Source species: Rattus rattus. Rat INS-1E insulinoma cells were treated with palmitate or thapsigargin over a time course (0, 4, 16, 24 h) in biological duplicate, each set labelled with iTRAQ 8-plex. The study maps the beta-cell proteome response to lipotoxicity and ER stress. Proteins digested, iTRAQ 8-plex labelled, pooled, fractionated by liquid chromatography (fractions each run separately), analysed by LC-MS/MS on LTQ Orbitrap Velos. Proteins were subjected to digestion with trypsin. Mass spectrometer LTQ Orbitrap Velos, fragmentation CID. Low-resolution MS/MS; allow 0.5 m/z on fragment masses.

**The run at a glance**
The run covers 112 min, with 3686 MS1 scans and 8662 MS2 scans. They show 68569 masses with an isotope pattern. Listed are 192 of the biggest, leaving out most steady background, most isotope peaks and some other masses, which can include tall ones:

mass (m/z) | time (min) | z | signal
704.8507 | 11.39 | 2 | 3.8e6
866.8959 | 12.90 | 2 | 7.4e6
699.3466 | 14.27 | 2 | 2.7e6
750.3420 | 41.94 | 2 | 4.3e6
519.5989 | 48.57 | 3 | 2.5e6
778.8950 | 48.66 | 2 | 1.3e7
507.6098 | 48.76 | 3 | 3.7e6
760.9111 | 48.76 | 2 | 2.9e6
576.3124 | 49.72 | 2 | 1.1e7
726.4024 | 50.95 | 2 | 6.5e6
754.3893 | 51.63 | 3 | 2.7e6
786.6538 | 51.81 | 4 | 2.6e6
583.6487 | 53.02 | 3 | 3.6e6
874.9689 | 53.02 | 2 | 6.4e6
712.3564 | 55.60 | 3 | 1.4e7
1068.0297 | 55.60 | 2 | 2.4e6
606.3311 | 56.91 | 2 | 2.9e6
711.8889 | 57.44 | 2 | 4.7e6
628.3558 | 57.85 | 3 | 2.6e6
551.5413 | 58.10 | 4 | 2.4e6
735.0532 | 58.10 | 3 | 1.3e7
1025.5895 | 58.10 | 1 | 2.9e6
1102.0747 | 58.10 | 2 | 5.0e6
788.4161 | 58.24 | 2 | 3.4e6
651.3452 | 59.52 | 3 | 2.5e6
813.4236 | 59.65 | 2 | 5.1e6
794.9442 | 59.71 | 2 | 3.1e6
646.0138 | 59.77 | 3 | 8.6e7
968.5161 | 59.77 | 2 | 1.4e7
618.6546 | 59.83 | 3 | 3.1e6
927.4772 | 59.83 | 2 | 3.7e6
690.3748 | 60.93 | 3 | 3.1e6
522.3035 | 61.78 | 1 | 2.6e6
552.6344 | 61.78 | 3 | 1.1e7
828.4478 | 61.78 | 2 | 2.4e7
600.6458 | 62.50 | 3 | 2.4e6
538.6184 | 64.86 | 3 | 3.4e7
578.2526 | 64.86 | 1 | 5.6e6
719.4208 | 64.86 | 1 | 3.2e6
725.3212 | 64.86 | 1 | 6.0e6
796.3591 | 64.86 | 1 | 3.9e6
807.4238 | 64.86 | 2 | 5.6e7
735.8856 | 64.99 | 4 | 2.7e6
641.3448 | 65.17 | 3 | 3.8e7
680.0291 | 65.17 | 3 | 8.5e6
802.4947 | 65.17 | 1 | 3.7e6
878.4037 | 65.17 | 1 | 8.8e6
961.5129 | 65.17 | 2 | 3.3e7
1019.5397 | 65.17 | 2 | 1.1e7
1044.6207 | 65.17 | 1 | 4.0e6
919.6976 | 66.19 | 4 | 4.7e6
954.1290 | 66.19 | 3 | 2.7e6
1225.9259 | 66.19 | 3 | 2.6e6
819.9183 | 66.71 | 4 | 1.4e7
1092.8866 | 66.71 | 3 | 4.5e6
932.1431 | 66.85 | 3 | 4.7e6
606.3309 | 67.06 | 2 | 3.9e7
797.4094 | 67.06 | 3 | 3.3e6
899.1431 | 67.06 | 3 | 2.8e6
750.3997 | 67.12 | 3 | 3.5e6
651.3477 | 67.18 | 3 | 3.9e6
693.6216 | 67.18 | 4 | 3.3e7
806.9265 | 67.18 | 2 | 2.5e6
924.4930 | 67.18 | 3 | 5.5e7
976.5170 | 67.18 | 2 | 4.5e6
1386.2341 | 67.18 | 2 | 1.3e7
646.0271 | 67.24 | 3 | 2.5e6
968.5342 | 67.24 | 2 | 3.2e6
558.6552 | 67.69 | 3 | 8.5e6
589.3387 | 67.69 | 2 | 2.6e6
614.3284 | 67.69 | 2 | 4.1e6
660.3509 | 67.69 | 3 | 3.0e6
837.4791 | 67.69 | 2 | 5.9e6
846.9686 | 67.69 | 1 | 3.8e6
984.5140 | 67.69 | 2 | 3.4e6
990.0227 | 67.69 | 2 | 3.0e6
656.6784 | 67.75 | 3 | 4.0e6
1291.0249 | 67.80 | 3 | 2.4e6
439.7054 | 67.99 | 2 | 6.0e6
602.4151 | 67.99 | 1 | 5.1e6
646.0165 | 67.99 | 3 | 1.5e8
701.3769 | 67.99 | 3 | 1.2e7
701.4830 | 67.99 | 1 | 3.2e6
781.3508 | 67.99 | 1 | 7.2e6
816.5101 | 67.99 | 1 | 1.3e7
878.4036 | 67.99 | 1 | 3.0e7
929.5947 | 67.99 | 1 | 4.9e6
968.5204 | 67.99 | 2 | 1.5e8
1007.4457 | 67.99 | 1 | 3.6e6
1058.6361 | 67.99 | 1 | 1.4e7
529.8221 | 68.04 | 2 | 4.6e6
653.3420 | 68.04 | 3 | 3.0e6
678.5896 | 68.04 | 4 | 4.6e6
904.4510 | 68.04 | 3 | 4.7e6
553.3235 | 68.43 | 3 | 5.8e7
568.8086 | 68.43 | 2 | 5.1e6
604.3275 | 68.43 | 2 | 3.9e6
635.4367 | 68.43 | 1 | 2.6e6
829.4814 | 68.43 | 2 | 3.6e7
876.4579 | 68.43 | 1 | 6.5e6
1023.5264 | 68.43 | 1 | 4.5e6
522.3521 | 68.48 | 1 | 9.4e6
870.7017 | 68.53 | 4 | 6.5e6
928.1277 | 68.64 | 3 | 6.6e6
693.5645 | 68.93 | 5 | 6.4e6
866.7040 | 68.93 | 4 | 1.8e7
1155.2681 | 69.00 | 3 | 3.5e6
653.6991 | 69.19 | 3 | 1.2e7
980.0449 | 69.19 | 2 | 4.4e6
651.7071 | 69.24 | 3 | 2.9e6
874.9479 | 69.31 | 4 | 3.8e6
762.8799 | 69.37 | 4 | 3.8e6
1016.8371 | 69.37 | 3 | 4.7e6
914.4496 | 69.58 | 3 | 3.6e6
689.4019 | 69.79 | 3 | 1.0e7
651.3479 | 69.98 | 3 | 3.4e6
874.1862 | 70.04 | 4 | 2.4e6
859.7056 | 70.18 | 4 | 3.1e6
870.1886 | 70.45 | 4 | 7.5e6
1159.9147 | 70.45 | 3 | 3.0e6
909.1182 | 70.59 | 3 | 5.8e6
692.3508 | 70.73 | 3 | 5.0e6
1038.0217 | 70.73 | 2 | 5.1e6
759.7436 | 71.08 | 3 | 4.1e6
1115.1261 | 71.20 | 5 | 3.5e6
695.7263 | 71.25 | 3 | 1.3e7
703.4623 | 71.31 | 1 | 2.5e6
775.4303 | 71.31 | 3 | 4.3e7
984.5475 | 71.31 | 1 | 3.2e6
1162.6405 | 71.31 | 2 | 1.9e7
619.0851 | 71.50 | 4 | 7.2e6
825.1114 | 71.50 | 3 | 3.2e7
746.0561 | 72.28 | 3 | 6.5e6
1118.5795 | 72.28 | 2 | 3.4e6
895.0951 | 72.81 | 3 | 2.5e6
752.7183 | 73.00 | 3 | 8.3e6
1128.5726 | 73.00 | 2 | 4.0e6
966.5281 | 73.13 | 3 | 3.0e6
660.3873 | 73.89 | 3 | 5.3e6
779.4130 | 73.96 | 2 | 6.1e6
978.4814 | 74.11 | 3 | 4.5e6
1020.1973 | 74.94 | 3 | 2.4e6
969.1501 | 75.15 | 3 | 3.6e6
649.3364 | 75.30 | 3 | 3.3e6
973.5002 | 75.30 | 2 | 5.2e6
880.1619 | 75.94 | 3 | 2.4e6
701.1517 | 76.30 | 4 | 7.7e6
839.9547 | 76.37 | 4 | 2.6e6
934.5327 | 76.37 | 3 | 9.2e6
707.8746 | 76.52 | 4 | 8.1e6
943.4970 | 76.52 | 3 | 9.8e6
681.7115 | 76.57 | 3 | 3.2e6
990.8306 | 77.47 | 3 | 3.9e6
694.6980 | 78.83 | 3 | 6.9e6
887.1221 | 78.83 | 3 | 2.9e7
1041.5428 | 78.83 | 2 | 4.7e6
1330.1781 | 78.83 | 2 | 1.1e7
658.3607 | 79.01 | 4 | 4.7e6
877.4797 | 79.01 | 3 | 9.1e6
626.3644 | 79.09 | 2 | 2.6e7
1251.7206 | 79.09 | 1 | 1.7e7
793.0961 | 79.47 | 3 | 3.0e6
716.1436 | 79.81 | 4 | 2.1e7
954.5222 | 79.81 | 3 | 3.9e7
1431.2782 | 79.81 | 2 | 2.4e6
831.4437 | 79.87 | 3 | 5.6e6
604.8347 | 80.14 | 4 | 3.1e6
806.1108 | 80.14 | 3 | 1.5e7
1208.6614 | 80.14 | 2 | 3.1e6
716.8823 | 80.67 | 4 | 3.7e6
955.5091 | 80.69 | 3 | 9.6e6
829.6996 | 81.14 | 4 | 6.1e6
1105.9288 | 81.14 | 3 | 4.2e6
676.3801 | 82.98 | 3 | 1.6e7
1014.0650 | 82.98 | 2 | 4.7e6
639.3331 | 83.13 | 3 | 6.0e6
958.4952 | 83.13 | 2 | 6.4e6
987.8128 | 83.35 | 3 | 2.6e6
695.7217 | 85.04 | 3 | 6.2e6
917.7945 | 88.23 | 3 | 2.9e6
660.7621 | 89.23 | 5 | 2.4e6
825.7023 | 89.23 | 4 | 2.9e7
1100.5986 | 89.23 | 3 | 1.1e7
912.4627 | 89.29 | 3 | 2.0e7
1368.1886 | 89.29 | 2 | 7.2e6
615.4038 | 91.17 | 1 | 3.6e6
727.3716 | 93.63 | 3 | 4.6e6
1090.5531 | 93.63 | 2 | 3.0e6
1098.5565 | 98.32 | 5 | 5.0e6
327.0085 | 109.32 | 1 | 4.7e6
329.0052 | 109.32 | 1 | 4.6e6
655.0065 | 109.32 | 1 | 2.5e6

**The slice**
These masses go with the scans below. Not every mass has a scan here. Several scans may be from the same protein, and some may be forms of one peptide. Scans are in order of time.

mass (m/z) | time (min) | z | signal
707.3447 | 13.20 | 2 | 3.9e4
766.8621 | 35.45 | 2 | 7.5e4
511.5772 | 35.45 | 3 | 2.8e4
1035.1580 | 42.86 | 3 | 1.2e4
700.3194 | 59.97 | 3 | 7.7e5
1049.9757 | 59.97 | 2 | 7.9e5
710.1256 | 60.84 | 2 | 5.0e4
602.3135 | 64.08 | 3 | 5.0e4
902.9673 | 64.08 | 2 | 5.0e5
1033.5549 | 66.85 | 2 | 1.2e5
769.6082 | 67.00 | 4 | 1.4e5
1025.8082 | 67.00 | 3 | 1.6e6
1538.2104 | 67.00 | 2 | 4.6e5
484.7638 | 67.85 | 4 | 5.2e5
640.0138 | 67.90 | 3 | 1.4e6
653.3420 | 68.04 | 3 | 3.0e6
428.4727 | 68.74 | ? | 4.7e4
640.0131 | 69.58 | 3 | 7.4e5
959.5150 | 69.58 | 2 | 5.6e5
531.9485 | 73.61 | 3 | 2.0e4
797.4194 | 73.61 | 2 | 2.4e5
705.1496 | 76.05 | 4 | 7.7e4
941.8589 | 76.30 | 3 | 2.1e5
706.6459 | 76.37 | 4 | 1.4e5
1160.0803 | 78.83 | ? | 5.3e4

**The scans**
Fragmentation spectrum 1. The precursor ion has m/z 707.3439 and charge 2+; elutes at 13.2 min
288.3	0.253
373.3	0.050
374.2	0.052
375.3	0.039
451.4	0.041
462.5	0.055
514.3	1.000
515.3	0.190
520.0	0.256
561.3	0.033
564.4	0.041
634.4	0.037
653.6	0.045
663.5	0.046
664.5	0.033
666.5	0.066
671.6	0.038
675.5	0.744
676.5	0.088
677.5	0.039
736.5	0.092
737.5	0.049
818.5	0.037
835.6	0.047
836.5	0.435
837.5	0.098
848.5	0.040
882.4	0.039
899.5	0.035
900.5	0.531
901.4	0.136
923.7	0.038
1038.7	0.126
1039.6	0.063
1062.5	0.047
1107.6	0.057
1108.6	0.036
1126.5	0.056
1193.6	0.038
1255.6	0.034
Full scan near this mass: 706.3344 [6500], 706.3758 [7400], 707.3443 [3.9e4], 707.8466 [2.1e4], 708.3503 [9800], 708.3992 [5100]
Suggested sequence: no reliable match

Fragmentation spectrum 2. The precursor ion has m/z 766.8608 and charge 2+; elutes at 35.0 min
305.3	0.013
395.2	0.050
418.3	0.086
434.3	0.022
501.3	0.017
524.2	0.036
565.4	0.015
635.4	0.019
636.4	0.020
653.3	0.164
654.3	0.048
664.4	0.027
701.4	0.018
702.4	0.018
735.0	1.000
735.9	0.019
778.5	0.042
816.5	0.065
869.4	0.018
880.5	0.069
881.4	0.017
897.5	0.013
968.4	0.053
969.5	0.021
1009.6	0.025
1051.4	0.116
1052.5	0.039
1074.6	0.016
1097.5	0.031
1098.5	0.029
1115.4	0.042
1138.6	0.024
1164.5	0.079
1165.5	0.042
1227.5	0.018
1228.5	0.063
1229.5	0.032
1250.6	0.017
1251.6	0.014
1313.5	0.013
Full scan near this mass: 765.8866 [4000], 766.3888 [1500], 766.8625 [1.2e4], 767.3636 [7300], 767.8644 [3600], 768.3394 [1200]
Suggested sequence: [+304.2054]-LM[+15.9949]AEDEEGYR
Estimated confidence: 99%
Alternative assignments: none
Assignments:
395.2	y(3)
418.3	b(1)
524.2	y(4)
653.3	y(5)
654.3	y(5) 13C
880.5	b(5)
881.4	b(5) 13C
968.4	y(8)
969.5	y(8) 13C
1009.6	b(6)
1097.5	y(9)-H2O
1115.4	y(9)
1138.6	b(7)

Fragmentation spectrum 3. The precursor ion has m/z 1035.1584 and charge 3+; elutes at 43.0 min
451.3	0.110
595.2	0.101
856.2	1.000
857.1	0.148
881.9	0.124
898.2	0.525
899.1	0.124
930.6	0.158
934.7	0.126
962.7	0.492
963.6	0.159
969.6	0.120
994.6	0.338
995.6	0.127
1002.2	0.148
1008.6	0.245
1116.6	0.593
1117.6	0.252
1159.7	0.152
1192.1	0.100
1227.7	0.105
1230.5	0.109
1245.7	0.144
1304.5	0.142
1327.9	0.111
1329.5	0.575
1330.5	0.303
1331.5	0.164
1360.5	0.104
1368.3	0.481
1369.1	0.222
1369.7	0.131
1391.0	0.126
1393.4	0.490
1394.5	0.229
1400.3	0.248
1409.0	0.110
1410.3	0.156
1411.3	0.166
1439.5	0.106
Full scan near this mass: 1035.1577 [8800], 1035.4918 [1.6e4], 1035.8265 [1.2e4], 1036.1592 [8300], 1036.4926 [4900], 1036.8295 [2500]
Suggested sequence: [+42.0106]-AM[+15.9949]AEGERTEC[+57.0215]AEPPRDEPPAEGTLK[+304.2054]
Estimated confidence: 60%
Alternative assignments: none
Assignments:
451.3	y(1)
856.2	y(13) 2+
881.9	y(21) 3+
994.6	b(17) 2+
1116.6	y(8)
1117.6	y(8) 13C
1227.7	y(9)-H2O
1245.7	y(9)
1360.5	y(10)
1393.4	b(12)
1394.5	b(12) 13C

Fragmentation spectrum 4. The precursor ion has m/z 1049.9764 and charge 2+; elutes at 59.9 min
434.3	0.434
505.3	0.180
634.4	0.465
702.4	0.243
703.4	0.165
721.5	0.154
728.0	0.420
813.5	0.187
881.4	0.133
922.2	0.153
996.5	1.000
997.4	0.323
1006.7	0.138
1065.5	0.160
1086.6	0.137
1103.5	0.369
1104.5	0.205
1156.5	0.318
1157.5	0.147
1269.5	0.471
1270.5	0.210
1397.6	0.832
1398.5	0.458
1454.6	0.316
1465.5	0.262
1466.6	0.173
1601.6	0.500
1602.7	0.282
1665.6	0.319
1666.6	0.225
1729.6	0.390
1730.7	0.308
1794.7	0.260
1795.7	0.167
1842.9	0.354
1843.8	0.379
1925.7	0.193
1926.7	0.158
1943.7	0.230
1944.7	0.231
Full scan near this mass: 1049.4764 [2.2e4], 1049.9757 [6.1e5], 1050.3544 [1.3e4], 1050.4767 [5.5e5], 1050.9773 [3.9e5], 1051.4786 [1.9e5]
Suggested sequence: [+304.2054]-EAESC[+57.0215]DC[+57.0215]LQGFQLTH
Estimated confidence: 99%
Alternative assignments: none
Assignments:
434.3	b(1)
505.3	b(2)
634.4	b(3)
702.4	y(6)
721.5	b(4)
813.5	y(7)-NH3
881.4	b(5)
996.5	b(6)
997.4	b(6) 13C
1086.6	y(9)-NH3
1103.5	y(9)
1104.5	y(9) 13C
1156.5	b(7)
1157.5	b(7) 13C
1269.5	b(8)
1270.5	b(8) 13C
1397.6	b(9)
1398.5	b(9) 13C
1454.6	b(10)
1465.5	y(12)
1466.6	y(12) 13C
1601.6	b(11)
1602.7	b(11) 13C
1665.6	y(14)
1666.6	y(14) 13C
1729.6	b(12)
1730.7	b(12) 13C
1842.9	b(13)
1843.8	b(13) 13C
1925.7	b(14)-H2O
1926.7	b(14)-H2O 13C
1943.7	b(14)
1944.7	b(14) 13C

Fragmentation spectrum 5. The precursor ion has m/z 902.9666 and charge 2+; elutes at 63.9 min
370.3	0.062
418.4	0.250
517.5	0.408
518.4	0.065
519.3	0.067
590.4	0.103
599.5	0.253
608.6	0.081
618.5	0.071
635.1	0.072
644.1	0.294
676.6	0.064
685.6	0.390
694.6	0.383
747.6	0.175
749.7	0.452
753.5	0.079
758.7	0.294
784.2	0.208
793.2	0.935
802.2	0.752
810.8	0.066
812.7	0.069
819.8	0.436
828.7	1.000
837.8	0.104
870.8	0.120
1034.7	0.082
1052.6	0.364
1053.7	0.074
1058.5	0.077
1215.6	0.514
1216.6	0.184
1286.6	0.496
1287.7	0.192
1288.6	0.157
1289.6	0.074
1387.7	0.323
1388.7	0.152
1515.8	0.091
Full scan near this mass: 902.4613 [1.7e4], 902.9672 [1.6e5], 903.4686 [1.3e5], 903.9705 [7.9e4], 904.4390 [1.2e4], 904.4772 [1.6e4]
Suggested sequence: [+304.2054]-LVTEM[+15.9949]GTYATQSAL
Estimated confidence: 99%
Alternative assignments: none
Assignments:
418.4	b(1) or y(4)
517.5	b(2)
518.4	b(2) 13C
519.3	y(5)
590.4	y(6) or a(3)
618.5	b(3)
747.6	b(4)
753.5	y(7)
1034.7	b(7)-H2O
1052.6	b(7)
1053.7	b(7) 13C
1058.5	y(10)
1215.6	b(8)
1216.6	b(8) 13C
1286.6	b(9)
1287.7	b(9) 13C
1387.7	y(13)
1388.7	y(13) 13C
1515.8	b(11)

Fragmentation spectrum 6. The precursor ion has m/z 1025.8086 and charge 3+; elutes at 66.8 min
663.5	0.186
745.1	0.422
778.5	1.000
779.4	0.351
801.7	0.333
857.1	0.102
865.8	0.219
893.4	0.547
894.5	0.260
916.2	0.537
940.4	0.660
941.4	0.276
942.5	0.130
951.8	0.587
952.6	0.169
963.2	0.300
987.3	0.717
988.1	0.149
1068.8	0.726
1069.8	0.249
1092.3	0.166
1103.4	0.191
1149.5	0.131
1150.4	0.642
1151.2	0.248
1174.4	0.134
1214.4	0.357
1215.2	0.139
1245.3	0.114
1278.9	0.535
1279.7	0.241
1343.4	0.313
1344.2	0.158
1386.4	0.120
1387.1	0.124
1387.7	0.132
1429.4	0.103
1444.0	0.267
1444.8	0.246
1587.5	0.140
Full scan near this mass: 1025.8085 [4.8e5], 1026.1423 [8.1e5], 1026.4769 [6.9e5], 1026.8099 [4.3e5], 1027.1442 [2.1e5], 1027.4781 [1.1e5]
Suggested sequence: [+42.0106]-M[+15.9949]NSEEQYYAATQLYK[+304.2054]DPC[+57.0215]AFQR
Estimated confidence: 99%
Alternative assignments: none
Assignments:
663.5	y(8) 2+ or y(5)-H2O
745.1	y(9) 2+
778.5	y(6)
779.4	y(6) 13C
801.7	y(10) 2+
865.8	y(11) 2+
893.4	y(7)
894.5	y(7) 13C
916.2	y(12) 2+
940.4	b(7)
941.4	b(7) 13C
951.8	y(13) 2+
963.2	y(21) 3+
987.3	y(14) 2+
1068.8	y(15) 2+
1092.3	b(15) 2+
1103.4	b(8)
1149.5	b(16) 2+
1150.4	y(16) 2+
1174.4	b(9)
1214.4	y(17) 2+
1245.3	b(10)
1278.9	y(18) 2+
1343.4	y(19) 2+
1387.1	b(20) 2+ or y(20) 2+
1444.0	y(21) 2+
1587.5	b(13)

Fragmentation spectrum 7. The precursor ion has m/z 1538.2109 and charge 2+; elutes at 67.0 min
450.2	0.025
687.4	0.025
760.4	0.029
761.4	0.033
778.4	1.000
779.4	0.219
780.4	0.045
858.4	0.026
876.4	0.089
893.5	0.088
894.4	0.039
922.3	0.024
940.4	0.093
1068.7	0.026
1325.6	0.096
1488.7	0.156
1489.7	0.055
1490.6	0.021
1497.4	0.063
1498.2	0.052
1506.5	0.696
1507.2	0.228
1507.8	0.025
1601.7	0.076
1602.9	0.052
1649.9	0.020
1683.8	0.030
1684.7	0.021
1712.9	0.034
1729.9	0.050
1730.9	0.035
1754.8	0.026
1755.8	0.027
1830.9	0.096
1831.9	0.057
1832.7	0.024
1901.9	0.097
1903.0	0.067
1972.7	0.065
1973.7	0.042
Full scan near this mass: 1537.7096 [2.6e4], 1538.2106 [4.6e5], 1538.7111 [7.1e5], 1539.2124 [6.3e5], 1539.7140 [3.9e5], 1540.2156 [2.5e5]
Same neutral mass as scan 6, in a different charge state and at about the same time. Shared peaks include scan 6's b(7), y(6), y(7) and y(15) 2+.
Suggested sequence: [+42.0106]-M[+15.9949]NSEEQYYAATQLYK[+304.2054]DPC[+57.0215]AFQR
Estimated confidence: 99%
Alternative assignments: none
Assignments:
450.2	y(3)
761.4	y(6)-NH3
778.4	y(6)
779.4	y(6) 13C
876.4	y(7)-NH3
893.5	y(7)
894.4	y(7) 13C
922.3	b(7)-H2O
940.4	b(7)
1068.7	y(15) 2+
1325.6	y(8)
1488.7	y(9)
1489.7	y(9) 13C
1601.7	y(10)
1602.9	y(10) 13C
1712.9	y(11)-NH3
1729.9	y(11)
1730.9	y(11) 13C
1830.9	y(12)
1831.9	y(12) 13C
1901.9	y(13)
1903.0	y(13) 13C

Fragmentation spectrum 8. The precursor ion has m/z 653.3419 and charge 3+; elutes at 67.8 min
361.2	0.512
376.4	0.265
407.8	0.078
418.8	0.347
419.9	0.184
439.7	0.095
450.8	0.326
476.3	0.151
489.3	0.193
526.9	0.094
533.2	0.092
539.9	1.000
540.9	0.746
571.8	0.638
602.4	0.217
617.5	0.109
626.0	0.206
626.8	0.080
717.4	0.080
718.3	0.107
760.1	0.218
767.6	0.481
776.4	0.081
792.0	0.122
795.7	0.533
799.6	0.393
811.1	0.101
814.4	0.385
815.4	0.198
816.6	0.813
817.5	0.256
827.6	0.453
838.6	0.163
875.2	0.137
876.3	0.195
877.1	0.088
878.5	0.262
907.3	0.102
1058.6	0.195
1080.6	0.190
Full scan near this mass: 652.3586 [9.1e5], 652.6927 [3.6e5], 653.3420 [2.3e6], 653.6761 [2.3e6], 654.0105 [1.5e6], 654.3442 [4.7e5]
Suggested sequence: [+304.2054]-AILVDLEP[+15.9949]GTMDSVR with a sodium ion in place of a proton (+21.982 Da) (unlocalised)
Estimated confidence: 35%
Alternative assignments: [+304.2054]-AILVDLEPGTM[+15.9949]DSVR, carrying a sodium ion in place of a proton (+21.982 Da) at an undetermined site (5%)
Assignments for the leading candidate:
361.2	y(3)
376.4	b(1)
439.7	y(8) 2+
476.3	y(4)
489.3	b(2)
602.4	b(3)
626.0	b(9) 2+
792.0	y(14) 2+
799.6	b(12) 2+
838.6	b(5)
878.5	y(8)
1080.6	b(7)

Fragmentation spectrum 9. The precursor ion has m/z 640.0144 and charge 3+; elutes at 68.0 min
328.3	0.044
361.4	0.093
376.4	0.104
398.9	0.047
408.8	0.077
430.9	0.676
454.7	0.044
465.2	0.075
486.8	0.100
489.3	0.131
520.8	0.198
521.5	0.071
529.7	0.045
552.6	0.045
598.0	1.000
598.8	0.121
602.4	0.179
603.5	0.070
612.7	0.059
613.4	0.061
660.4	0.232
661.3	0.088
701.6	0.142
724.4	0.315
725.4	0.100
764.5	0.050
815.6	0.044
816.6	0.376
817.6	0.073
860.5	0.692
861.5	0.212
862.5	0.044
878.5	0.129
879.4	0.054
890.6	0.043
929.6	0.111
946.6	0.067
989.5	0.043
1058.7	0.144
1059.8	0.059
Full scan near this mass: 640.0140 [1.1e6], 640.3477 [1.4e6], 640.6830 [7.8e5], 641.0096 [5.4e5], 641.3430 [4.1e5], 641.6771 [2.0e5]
Suggested sequence: [+304.2054]-AILVDLEPGTM[+15.9949]D[-18.0106]SVR
Estimated confidence: 35%
Alternative assignments: [+304.2054]-AILVDLEPGT[-18.0106]M[+15.9949]DSVR (30%); [+304.2054]-AILVDLEPGTM[+15.9949]DS[-18.0106]VR (10%); [+304.2054]-AILVDLE[-18.0106]PGTM[+15.9949]DSVR (5%)
Assignments for the leading candidate:
361.4	y(3)
376.4	b(1)
430.9	y(8) 2+
489.3	b(2)
520.8	b(7)-H2O 2+
598.0	b(9)-H2O 2+
602.4	b(3)
603.5	b(3) 13C
701.6	b(4)
816.6	b(5)
817.6	b(5) 13C
860.5	y(8)
861.5	y(8) 13C
929.6	b(6)
989.5	y(9)
1058.7	b(7)
1059.8	b(7) 13C

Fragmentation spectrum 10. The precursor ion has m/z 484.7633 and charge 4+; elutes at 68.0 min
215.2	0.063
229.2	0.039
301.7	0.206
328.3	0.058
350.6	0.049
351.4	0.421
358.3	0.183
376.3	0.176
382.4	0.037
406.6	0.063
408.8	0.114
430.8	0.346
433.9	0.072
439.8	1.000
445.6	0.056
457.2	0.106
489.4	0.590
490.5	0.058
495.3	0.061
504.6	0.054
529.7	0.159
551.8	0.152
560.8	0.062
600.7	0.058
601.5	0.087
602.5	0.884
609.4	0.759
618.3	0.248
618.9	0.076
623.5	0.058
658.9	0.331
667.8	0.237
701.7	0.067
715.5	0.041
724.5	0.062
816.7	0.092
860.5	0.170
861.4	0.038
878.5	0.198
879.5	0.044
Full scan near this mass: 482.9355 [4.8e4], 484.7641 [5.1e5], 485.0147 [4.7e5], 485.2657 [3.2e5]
Suggested sequence: [+304.2054]-AILVDLEPGTM[+15.9949]DSVR
Estimated confidence: 99%
Alternative assignments: none
Assignments:
351.4	b(4) 2+
376.3	b(1)
382.4	y(7)-H2O 2+
408.8	b(5) 2+
430.8	y(8)-H2O 2+
439.8	y(8) 2+
489.4	b(2)
490.5	b(2) 13C
495.3	y(9)-H2O 2+
504.6	y(9) 2+
529.7	b(7) 2+
551.8	y(10)-H2O 2+
560.8	y(10) 2+
602.5	b(3)
609.4	y(11)-H2O 2+
618.3	y(11) 2+
658.9	y(12)-H2O 2+
667.8	y(12) 2+
701.7	b(4)
715.5	y(13)-H2O 2+
816.7	b(5)
860.5	y(8)-H2O
878.5	y(8)
879.5	y(8) 13C

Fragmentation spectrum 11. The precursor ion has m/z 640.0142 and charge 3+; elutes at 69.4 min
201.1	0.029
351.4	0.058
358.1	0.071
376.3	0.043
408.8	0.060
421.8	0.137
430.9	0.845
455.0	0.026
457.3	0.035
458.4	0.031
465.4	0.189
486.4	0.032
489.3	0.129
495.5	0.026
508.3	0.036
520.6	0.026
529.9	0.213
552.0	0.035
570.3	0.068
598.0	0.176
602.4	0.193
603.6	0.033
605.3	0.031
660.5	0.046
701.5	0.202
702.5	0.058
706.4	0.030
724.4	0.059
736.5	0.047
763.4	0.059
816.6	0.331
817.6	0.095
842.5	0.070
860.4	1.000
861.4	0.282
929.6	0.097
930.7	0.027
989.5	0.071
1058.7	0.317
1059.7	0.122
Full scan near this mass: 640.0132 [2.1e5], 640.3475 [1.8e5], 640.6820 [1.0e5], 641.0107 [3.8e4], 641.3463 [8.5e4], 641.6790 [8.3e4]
Suggested sequence: [+304.2054]-AILVDLEPGTM[+15.9949]D[-18.0106]SVR
Estimated confidence: 45%
Alternative assignments: [+304.2054]-AILVDLEPGTM[+15.9949]DS[-18.0106]VR (35%); [+304.2054]-AILVDLEPGT[-18.0106]M[+15.9949]DSVR (5%)
Assignments for the leading candidate:
376.3	b(1)
421.8	y(8)-H2O 2+
430.9	y(8) 2+
465.4	b(6) 2+
486.4	y(9)-H2O 2+
489.3	b(2)
495.5	y(9) 2+
529.9	b(7) 2+
552.0	y(10) 2+
598.0	b(9)-H2O 2+
602.4	b(3)
603.6	b(3) 13C
605.3	y(5)
701.5	b(4)
702.5	b(4) 13C
706.4	y(6)
816.6	b(5)
817.6	b(5) 13C
842.5	y(8)-H2O
860.4	y(8)
861.4	y(8) 13C
929.6	b(6)
930.7	b(6) 13C
989.5	y(9)
1058.7	b(7)
1059.7	b(7) 13C

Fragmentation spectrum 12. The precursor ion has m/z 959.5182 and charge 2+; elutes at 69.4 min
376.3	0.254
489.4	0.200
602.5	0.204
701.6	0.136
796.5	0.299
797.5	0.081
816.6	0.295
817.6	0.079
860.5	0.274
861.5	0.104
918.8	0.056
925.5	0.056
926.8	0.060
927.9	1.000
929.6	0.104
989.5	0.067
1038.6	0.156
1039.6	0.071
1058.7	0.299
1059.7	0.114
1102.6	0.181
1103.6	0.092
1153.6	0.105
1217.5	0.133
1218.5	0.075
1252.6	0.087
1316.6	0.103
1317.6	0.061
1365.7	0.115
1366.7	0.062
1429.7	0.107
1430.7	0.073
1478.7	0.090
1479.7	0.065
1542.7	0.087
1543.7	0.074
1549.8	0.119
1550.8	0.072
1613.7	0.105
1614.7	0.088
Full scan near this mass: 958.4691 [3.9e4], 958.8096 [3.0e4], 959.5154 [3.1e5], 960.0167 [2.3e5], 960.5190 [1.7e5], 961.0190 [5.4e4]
Suggested sequence: [+304.2054]-AILVDLEP[+15.9949]GTMD[-18.0106]SVR
Estimated confidence: 40%
Alternative assignments: [+304.2054]-AILVDLEPGTM[+15.9949]D[-18.0106]SVR (20%); [+304.2054]-AILVDLEPGT[-18.0106]M[+15.9949]DSVR (15%); [+304.2054]-AILVDLEPGTM[+15.9949]DS[-18.0106]VR (15%)
Assignments for the leading candidate:
376.3	b(1)
489.4	b(2)
602.5	b(3)
701.6	b(4)
816.6	b(5)
817.6	b(5) 13C
860.5	y(8)
861.5	y(8) 13C
929.6	b(6)
989.5	y(9)
1058.7	b(7)
1059.7	b(7) 13C
1102.6	y(10)
1103.6	y(10) 13C
1217.5	y(11)
1218.5	y(11) 13C
1316.6	y(12)
1317.6	y(12) 13C
1429.7	y(13)
1430.7	y(13) 13C
1542.7	y(14)
1543.7	y(14) 13C

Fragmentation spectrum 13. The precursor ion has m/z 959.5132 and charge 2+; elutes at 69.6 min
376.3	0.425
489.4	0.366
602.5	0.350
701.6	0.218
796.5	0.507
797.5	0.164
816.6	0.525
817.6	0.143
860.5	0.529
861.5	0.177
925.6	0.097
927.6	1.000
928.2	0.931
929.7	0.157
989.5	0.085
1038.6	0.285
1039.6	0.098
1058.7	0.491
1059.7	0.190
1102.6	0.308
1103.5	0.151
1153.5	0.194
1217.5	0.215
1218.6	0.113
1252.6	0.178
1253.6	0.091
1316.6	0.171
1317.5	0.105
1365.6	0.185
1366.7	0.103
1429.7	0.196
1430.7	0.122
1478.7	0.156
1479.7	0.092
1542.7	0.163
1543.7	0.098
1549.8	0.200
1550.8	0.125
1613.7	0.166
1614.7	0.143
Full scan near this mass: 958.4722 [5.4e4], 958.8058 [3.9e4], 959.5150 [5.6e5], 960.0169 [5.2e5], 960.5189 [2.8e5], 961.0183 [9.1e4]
Suggested sequence: [+304.2054]-AILVDLEP[+15.9949]GTMD[-18.0106]SVR
Estimated confidence: 30%
Alternative assignments: [+304.2054]-AILVDLEPGTM[+15.9949]D[-18.0106]SVR (20%); [+304.2054]-AILVDLEPGT[-18.0106]M[+15.9949]DSVR (20%); [+304.2054]-AILVDLEPGTM[+15.9949]DS[-18.0106]VR (15%)
Assignments for the leading candidate:
376.3	b(1)
489.4	b(2)
602.5	b(3)
701.6	b(4)
816.6	b(5)
817.6	b(5) 13C
860.5	y(8)
861.5	y(8) 13C
929.7	b(6)
989.5	y(9)
1058.7	b(7)
1059.7	b(7) 13C
1102.6	y(10)
1103.5	y(10) 13C
1217.5	y(11)
1218.6	y(11) 13C
1316.6	y(12)
1317.5	y(12) 13C
1429.7	y(13)
1430.7	y(13) 13C
1542.7	y(14)
1543.7	y(14) 13C

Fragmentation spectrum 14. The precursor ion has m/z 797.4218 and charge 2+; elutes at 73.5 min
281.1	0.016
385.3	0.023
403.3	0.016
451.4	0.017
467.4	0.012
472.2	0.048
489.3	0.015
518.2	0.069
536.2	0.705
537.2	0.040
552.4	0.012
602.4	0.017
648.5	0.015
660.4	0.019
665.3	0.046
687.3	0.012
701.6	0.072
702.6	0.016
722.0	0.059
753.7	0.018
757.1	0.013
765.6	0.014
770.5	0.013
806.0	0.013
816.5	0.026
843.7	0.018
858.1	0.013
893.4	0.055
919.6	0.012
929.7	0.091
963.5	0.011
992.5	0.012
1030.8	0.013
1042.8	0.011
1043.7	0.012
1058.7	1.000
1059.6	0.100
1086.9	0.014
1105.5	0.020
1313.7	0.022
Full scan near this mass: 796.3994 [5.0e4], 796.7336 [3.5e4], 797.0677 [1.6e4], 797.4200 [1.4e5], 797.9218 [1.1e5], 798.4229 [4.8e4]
Relative to scan 10, this peptide measures about 342.20 Da lighter. Shared peaks include that scan's b(4) and b(5). Moved by the same mass: scan 10's y(8) to 536.2 (y(5) here).
Suggested sequence: [+304.2054]-AILVDLEPGTM[+15.9949]D
Estimated confidence: 90%
Alternative assignments: [+304.2054]-AILVDLEP[+15.9949]GTMD (10%)
Assignments for the leading candidate:
281.1	y(2)
472.2	b(2)-NH3
518.2	y(5)-H2O
536.2	y(5)
537.2	y(5) 13C
665.3	y(6)
701.6	b(4)
702.6	b(4) 13C
816.5	b(5)
893.4	y(8)
929.7	b(6)
1058.7	b(7)
1059.6	b(7) 13C
1313.7	b(10)

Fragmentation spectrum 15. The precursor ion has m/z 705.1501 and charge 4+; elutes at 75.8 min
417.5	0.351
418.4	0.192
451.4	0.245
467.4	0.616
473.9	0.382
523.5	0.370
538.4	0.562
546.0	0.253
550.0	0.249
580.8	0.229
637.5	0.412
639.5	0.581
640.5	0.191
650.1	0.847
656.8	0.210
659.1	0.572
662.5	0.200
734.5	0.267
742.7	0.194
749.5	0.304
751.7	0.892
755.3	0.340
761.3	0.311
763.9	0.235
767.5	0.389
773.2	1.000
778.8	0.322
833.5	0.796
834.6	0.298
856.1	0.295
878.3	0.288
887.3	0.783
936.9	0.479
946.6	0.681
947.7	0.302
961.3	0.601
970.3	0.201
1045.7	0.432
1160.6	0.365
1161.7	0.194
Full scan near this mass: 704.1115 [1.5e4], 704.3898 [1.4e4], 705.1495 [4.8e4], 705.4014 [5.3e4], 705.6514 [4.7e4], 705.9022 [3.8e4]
Suggested sequence: no peptide assigned

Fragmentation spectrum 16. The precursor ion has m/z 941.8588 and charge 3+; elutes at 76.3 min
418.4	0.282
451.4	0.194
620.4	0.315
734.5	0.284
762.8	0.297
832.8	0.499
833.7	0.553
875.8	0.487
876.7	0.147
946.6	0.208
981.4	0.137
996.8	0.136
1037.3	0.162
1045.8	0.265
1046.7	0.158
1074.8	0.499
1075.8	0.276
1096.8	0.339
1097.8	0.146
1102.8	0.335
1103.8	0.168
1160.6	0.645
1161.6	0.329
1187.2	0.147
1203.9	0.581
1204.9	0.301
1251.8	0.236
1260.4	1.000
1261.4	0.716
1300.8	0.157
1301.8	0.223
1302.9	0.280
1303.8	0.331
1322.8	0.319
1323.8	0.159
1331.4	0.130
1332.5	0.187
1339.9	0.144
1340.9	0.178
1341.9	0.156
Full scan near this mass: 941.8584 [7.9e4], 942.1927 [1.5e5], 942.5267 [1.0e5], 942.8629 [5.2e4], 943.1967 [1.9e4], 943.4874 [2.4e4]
Suggested sequence: [+304.2054]-ISDNVLVDINNPEPLIQTAK[+304.2054], carrying a sodium ion in place of a proton (+21.982 Da) at an undetermined site
Estimated confidence: 90%
Alternative assignments: none
Assignments:
418.4	b(1)
451.4	y(1)
620.4	b(3)
734.5	b(4) or y(4)-NH3
832.8	y(12) 2+
833.7	b(5)
875.8	b(13) 2+
946.6	b(6)
1037.3	b(16) 2+
1045.8	b(7) or y(16) 2+
1074.8	y(7)
1075.8	y(7) 13C
1102.8	y(17) 2+
1160.6	y(18) 2+
1187.2	b(19) 2+
1203.9	y(19) 2+
1322.8	y(9)
1323.8	y(9) 13C

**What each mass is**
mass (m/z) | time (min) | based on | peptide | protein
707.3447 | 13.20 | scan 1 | not assigned | -
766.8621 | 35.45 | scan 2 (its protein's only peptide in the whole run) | [+304.2054]-LM[+15.9949]AEDEEGYR | Smarca4 (rests on one peptide)
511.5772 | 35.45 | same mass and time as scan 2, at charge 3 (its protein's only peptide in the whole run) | [+304.2054]-LM[+15.9949]AEDEEGYR | Smarca4 (rests on one peptide)
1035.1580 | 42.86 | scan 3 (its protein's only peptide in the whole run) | [+42.0106]-AM[+15.9949]AEGERTEC[+57.0215]AEPPRDEPPAEGTLK[+304.2054] (uncertain) | Ppp5c, if the peptide is right (rests on one peptide)
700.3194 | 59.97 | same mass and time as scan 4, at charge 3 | [+304.2054]-EAESC[+57.0215]DC[+57.0215]LQGFQLTH | Tubb5 (or a close relative)
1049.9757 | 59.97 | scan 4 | [+304.2054]-EAESC[+57.0215]DC[+57.0215]LQGFQLTH | Tubb5 (or a close relative)
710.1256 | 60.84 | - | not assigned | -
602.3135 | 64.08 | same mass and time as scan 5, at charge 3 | [+304.2054]-LVTEM[+15.9949]GTYATQSAL | Copb1
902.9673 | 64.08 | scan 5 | [+304.2054]-LVTEM[+15.9949]GTYATQSAL | Copb1
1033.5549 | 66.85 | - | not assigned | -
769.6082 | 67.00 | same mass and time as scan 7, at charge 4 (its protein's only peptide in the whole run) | [+42.0106]-M[+15.9949]NSEEQYYAATQLYK[+304.2054]DPC[+57.0215]AFQR | Pdx1 (rests on one peptide)
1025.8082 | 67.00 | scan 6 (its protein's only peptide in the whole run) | [+42.0106]-M[+15.9949]NSEEQYYAATQLYK[+304.2054]DPC[+57.0215]AFQR | Pdx1 (rests on one peptide)
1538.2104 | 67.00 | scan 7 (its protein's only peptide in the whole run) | [+42.0106]-M[+15.9949]NSEEQYYAATQLYK[+304.2054]DPC[+57.0215]AFQR | Pdx1 (rests on one peptide)
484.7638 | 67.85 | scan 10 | [+304.2054]-AILVDLEPGTM[+15.9949]DSVR | Tubb5 (or a close relative)
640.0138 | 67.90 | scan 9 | [+304.2054]-AILVDLEPGTM[+15.9949]D[-18.0106]SVR (only a guess) | Tubb5 (or a close relative), if the peptide is right
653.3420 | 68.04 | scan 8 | [+304.2054]-AILVDLEP[+15.9949]GTMDSVR + a sodium ion in place of a proton (+21.982 Da) (site open) (only a guess) | Tubb5 (or a close relative), if the peptide is right
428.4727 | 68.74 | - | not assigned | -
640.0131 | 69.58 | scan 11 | [+304.2054]-AILVDLEPGTM[+15.9949]D[-18.0106]SVR (site uncertain) | Tubb5 (or a close relative)
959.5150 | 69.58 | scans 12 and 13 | [+304.2054]-AILVDLEP[+15.9949]GTMD[-18.0106]SVR (site uncertain) | Tubb5 (or a close relative)
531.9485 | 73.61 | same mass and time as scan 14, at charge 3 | [+304.2054]-AILVDLEPGTM[+15.9949]D (site uncertain) | Tubb5 (or a close relative)
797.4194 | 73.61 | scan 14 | [+304.2054]-AILVDLEPGTM[+15.9949]D (site uncertain) | Tubb5 (or a close relative)
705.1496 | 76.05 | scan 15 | not assigned | -
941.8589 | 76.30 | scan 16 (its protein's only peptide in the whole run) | [+304.2054]-ISDNVLVDINNPEPLIQTAK[+304.2054] and a sodium ion in place of a proton (+21.982 Da), position not fixed by the fragments | Cct5 (rests on one peptide)
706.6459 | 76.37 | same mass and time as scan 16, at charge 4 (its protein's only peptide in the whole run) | [+304.2054]-ISDNVLVDINNPEPLIQTAK[+304.2054] plus a sodium ion in place of a proton (+21.982 Da), site not determined | Cct5 (rests on one peptide)
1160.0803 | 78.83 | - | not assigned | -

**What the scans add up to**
- Scans 4, 10, 11, 12, 13 and 14: 3 peptides of Tubulin beta-5 chain (Tubb5, P69897, Rattus norvegicus). These scans cover residues 63-77 and 123-137 of its 444 residues. Each could also come from a close relative. Scans 8 and 9 may belong here too.